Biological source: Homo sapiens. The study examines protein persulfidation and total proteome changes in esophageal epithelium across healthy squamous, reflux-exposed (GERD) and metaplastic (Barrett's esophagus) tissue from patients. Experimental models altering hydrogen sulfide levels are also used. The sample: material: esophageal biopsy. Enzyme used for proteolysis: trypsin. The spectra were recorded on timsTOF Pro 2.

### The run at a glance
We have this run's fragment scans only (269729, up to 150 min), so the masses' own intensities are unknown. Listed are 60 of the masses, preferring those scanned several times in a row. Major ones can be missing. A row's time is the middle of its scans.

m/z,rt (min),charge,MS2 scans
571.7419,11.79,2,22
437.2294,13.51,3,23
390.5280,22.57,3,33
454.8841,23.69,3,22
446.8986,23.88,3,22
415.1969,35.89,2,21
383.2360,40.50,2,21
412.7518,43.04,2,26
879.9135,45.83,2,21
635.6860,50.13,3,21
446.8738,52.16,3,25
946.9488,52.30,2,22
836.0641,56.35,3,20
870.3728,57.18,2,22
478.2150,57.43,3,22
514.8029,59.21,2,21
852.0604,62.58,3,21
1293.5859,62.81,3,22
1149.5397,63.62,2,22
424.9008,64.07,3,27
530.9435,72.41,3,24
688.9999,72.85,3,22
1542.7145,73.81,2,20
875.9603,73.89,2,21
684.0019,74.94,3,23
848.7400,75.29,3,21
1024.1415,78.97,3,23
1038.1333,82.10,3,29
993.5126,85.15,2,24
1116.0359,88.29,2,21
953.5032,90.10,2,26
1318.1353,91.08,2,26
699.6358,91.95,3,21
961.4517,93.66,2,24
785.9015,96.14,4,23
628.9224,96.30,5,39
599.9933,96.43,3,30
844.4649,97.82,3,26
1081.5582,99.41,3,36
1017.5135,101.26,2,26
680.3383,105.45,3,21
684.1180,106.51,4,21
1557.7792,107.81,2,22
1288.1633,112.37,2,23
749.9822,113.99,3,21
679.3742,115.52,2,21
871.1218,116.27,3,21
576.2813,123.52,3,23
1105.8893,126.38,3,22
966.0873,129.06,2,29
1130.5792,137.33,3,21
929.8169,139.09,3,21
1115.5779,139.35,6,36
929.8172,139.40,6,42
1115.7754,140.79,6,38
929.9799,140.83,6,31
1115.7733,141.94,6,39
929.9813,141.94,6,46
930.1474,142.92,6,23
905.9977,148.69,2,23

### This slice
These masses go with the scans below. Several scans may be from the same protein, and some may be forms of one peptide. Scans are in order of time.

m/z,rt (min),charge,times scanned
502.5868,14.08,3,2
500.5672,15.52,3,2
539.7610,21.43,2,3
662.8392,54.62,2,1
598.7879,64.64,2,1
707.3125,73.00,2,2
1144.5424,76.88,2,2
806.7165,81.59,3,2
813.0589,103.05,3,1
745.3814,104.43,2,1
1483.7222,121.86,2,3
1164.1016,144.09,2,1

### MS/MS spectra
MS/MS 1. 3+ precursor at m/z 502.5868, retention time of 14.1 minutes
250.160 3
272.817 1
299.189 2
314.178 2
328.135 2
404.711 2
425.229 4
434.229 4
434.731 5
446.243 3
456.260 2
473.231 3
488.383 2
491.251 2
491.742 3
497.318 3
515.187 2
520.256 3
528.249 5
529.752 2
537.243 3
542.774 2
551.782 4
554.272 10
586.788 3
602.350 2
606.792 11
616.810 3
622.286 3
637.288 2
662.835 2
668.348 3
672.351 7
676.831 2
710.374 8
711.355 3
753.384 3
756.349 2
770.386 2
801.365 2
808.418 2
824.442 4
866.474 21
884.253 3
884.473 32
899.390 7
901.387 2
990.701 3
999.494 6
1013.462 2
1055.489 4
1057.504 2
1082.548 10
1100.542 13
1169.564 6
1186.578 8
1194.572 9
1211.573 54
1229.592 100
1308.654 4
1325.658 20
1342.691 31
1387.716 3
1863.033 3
Assignment: YIETDPANRDRR (prob. 99%)
Protein: Gelsolin (GSN, P06396)
Fragment assignments: y3 +DRR (446.243), y4 +R (602.350), y7 +PAN (884.473), y8 +D (999.494), y9 +T (1100.542), y10 +E (1229.592), y11 +I (1342.691), y6-17 (770.386), y7-18 (866.474), y7-17^2+ (434.229), y8-18^2+ (491.251), y8-17^2+ (491.742), y9-18 (1082.548), y10-18 (1211.573), y10-17^2+ (606.792), y11-17 (1325.658), y11-18^2+ (662.835)

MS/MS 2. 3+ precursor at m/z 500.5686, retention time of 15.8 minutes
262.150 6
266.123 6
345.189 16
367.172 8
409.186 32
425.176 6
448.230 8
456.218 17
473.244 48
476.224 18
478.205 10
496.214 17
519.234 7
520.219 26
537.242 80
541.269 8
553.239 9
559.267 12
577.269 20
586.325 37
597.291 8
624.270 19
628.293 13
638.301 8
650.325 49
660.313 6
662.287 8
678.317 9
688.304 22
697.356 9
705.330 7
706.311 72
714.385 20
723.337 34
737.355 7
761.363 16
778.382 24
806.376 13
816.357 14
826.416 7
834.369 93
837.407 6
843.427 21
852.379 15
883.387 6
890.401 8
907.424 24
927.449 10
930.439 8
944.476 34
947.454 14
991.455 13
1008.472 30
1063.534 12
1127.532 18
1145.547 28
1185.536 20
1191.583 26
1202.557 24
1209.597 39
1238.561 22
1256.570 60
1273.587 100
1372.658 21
Assignment: HSAGTPRAESPM(+15.99)SR (prob. 50%)
Protein: Coiled-coil domain-containing protein 9B (CCDC9B, Q6ZUT6), if the peptide is right
Fragment assignments: y2 +SR (262.150), y3 +M(+15.99) (409.186), y12^2+ (638.301), b8 (778.382), b9 +E (907.424), b12 +SPM(+15.99) (1238.561), b8-17 (761.363), b9-17 (890.401)
Another precursor seems to contribute: EVAGHTEQLQM(+15.99)SR (3+, m/z 501.24): y4 (537.242), y5 (650.325), b8 (852.379), y8 (1008.472), y11 (1273.587), y12 (1372.658)

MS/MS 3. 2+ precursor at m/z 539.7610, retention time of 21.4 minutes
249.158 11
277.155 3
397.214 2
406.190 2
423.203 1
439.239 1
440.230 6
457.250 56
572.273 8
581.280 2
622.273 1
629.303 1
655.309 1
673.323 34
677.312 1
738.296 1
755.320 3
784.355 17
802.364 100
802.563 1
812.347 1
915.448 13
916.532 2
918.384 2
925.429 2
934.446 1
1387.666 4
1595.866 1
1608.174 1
Compared with scan 1, the neutral mass is about 427.23 Da lighter. Moved by the same mass: scan 1's y7 to 457.250 (y4 here), y8 to 572.273 (y5 here), y9 to 673.323 (y6 here), y10 to 802.364 (y7 here), y11 to 915.448 (y8 here).
Assignment: YIETDPANR (prob. 99%)
Protein: Gelsolin (GSN, P06396)
Fragment assignments: y4 (457.250), y5 +D (572.273), y6 +T (673.323), y7 +E (802.364), y8 +I (915.448), b2 +YI (277.155), b3 +E (406.190), b5 +TD (622.273), y4-18 (439.239), y4-17 (440.230), y6-18 (655.309), y7-18 (784.355), a2 (249.158)

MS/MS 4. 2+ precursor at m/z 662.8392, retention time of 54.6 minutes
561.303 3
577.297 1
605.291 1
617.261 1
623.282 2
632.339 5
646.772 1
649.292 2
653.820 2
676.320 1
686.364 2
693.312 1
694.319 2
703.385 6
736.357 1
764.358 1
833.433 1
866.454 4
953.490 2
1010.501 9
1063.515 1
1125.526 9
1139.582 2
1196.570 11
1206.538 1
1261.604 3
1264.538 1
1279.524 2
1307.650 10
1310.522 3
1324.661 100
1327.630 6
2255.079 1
Assignment: KADGSYAAWLSR (prob. 99%)
Protein: Complement C4-B (C4B, P0C0L5) (or a close relative)
Fragment assignments: y5 (632.339), y6 +A (703.385), y7 +Y (866.454), y8 +S (953.490), y9 +G (1010.501), y10 +D (1125.526), y11 +A (1196.570), b7 (693.312), b8 +A (764.358), b10 +WL (1063.515), y6-17 (686.364), a8 (736.357), precursor-18^2+ (653.820), precursor (1324.661)

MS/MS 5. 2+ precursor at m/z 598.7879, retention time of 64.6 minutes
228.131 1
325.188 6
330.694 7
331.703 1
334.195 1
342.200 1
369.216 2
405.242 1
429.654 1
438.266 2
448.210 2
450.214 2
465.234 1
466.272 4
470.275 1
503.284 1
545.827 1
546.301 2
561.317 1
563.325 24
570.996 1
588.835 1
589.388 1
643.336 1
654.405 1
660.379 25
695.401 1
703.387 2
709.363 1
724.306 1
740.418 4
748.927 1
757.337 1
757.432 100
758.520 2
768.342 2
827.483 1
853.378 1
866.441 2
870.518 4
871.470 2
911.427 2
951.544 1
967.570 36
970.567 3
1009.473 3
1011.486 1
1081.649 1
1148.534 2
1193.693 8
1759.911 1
Assignment: ADGSYAAWLSR (prob. 60%)
Protein: Complement C4-B (C4B, P0C0L5) (or a close relative), if the peptide is right
Fragment assignments: y4 (561.317), y6 +AA (703.387), y7 +Y (866.441)
Another precursor seems to contribute: NLPLPPPPPPR (2+, m/z 597.85): b3 (325.188), y6 (660.379), y7 (757.432), y8 (870.518), y9 (967.570)

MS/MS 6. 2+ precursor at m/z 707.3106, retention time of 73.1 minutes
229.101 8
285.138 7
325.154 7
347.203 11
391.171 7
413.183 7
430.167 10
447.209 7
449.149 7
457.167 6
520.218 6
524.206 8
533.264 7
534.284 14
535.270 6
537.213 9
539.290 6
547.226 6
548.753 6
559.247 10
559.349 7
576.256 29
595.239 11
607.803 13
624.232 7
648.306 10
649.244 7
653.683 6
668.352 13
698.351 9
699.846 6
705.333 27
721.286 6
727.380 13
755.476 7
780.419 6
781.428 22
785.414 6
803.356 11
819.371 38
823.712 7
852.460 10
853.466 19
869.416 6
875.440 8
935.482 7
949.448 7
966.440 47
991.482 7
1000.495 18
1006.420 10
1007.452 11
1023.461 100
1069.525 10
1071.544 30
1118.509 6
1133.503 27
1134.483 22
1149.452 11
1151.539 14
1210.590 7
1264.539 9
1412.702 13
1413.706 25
Assignment: DFQGFNGDWTAR (prob. 99%)
Protein: Ammonium transporter Rh type C (RHCG, Q9UBD6)
Fragment assignments: y3 +TAR (347.203), y5 +DW (648.306), y6 +G (705.333), y7 +N (819.371), y8 +F (966.440), y9 +G (1023.461), y10^2+ +Q (576.256), y10-18 (1133.503), y10-17 (1134.483), b4-18 (430.167)

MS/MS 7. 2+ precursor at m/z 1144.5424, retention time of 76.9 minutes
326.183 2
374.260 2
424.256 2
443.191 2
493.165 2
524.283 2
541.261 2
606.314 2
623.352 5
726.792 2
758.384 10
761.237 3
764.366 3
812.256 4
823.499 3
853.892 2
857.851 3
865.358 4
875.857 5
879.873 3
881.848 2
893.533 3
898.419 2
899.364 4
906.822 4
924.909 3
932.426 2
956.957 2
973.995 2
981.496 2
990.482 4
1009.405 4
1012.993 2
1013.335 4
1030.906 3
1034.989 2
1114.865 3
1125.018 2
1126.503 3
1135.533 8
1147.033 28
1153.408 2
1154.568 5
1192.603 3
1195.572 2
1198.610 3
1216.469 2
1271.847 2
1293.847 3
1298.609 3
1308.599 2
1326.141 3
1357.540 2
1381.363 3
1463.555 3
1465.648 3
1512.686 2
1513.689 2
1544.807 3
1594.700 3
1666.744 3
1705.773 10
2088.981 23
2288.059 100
Assignment: unidentified

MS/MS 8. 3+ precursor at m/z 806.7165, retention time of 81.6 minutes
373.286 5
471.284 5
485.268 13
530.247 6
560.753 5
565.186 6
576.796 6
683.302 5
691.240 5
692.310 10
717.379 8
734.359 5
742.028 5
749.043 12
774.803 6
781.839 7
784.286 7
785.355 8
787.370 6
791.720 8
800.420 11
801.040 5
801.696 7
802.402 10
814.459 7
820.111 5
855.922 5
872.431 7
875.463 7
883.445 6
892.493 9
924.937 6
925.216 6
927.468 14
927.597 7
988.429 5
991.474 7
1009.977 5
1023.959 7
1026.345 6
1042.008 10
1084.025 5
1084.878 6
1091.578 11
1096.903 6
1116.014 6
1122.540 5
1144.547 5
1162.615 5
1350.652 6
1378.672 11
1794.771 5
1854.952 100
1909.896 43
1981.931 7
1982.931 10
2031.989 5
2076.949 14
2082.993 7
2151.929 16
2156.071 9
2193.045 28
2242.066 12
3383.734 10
Assignment: STM(+15.99)DNPTTTQYASLM(+15.99)HSFILK (prob. 90%)
Protein: Dynein light chain roadblock-type 1 (DYNLRB1, Q9NP97)
Fragment assignments: y9 (1091.578), y10 +A (1162.615), y16^2+ (927.468), y18 +DN (2082.993), y18^2+ (1042.008), b5 (565.186)

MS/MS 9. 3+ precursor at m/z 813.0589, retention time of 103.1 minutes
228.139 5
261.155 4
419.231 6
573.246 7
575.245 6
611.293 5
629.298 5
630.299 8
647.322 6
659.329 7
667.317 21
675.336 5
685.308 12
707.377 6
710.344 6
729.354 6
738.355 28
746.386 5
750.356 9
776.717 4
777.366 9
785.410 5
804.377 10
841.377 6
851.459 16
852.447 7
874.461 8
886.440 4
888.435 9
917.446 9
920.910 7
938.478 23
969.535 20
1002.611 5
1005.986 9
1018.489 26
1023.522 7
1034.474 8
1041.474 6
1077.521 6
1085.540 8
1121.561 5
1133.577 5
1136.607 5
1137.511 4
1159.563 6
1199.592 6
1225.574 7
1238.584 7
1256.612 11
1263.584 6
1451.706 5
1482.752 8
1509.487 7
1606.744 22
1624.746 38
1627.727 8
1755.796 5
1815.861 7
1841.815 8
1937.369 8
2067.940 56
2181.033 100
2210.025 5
Assignment: QFAAQTVGNTYGNFSLATM(+15.99)FPR (prob. 99%)
Protein: UBX domain-containing protein 4 (UBXN4, Q92575)
Fragment assignments: y5 (667.317), y6 +A (738.355), y7 +L (851.459), y8 +S (938.478), y9 +F (1085.540), y10 +N (1199.592), y11 +G (1256.612), y12^2+ +Y (710.344), b6 (647.322), b7 +V (746.386), b9 +GN (917.446), b10 +T (1018.489), b12 +YG (1238.584), b6-18 (629.298), b6-17 (630.299), b7-17 (729.354), internal-FSLA (419.231)

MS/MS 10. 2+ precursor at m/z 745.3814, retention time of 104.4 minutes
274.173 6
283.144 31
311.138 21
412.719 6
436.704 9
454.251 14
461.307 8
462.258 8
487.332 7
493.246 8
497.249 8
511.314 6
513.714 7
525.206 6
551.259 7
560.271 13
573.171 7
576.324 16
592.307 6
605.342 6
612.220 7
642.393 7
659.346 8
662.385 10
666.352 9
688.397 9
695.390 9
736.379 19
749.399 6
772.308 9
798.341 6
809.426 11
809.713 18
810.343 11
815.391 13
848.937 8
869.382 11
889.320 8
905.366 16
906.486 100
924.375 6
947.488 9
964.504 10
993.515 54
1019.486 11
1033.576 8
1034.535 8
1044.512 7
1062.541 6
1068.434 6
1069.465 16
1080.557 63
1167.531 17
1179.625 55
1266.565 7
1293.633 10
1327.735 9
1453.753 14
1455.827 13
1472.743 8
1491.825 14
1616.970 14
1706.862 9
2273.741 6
Assignment: YFVSSPFSLDLSK (prob. 99%)
Protein: Complement C4-B (C4B, P0C0L5) (or a close relative)
Fragment assignments: y4 (462.258), y6 +SL (662.385), y7 +F (809.426), y8 +P (906.486), y9 +S (993.515), y10 +S (1080.557), y11 +V (1179.625), b2 +YF (311.138), b4 +VS (497.249), y10-18 (1062.541), a2 (283.144), precursor-18^2+ (736.379), internal-PFSLD (560.271)

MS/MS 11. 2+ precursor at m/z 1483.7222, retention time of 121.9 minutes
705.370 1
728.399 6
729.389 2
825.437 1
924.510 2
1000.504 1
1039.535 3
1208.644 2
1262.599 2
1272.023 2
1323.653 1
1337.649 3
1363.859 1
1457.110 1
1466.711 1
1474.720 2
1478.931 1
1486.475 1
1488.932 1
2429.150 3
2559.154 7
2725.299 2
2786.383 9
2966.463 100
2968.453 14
Assignment: IEGSNKVPVDPATYGQFYGGDSYIILY (prob. 60%)
Protein: Gelsolin (GSN, P06396), if the peptide is right
Fragment assignments: y9 (1000.504), b7 (728.399), b8 +P (825.437), b9 +V (924.510), b10 +D (1039.535), b24 (2559.154), precursor-18^2+ (1474.720)

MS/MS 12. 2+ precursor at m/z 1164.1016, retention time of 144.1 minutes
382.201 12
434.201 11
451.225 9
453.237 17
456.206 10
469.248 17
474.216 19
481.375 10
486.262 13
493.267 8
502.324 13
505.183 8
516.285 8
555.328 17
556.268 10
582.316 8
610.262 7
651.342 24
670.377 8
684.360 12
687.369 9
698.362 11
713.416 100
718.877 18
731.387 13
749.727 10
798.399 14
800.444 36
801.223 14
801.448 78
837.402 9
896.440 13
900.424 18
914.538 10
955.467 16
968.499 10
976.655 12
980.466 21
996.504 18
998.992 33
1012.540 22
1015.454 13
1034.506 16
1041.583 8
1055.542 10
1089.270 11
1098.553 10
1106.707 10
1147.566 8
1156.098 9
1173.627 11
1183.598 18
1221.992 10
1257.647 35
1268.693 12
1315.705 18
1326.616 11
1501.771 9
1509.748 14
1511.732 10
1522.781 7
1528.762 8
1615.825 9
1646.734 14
Assignment: VTASDPLDTLGSEGALSPGGVASLL (prob. 90%)
Protein: Complement C4-B (C4B, P0C0L5) (or a close relative)
Fragment assignments: y5 (502.324), y8 +PGG (713.416), y9 +S (800.444), y12 +GAL (1041.583), y14 +SE (1257.647), b5 (474.216), b7 +PL (684.360), b9 +DT (900.424), b5-18 (456.206), b16-18 (1509.748)

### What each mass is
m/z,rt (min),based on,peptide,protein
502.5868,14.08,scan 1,YIETDPANRDRR,GSN
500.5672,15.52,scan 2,HSAGTPRAESPM(+15.99)SR (only a guess),"CCDC9B, if the peptide is right"
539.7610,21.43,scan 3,YIETDPANR,GSN
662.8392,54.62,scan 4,KADGSYAAWLSR,C4B (or a close relative)
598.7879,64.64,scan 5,ADGSYAAWLSR (uncertain),"C4B (or a close relative), if the peptide is right"
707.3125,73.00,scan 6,DFQGFNGDWTAR,RHCG
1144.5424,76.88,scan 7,not assigned,-
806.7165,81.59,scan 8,STM(+15.99)DNPTTTQYASLM(+15.99)HSFILK,DYNLRB1
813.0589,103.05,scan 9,QFAAQTVGNTYGNFSLATM(+15.99)FPR,UBXN4
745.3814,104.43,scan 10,YFVSSPFSLDLSK,C4B (or a close relative)
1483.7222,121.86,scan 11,IEGSNKVPVDPATYGQFYGGDSYIILY (uncertain),"GSN, if the peptide is right"
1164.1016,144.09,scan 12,VTASDPLDTLGSEGALSPGGVASLL,C4B (or a close relative)

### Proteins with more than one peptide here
- Scans 1 and 3: 2 peptides of Gelsolin (GSN, P06396). These scans cover residues 730-741 of its 782 residues. Scan 11 may belong here too.
- Scans 4, 10 and 12: 3 peptides of Complement C4-B (C4B, P0C0L5). These scans cover residues 361-373, 980-1004 and 1061-1072 of its 1744 residues. Each could also come from a close relative. Scan 5 may belong here too.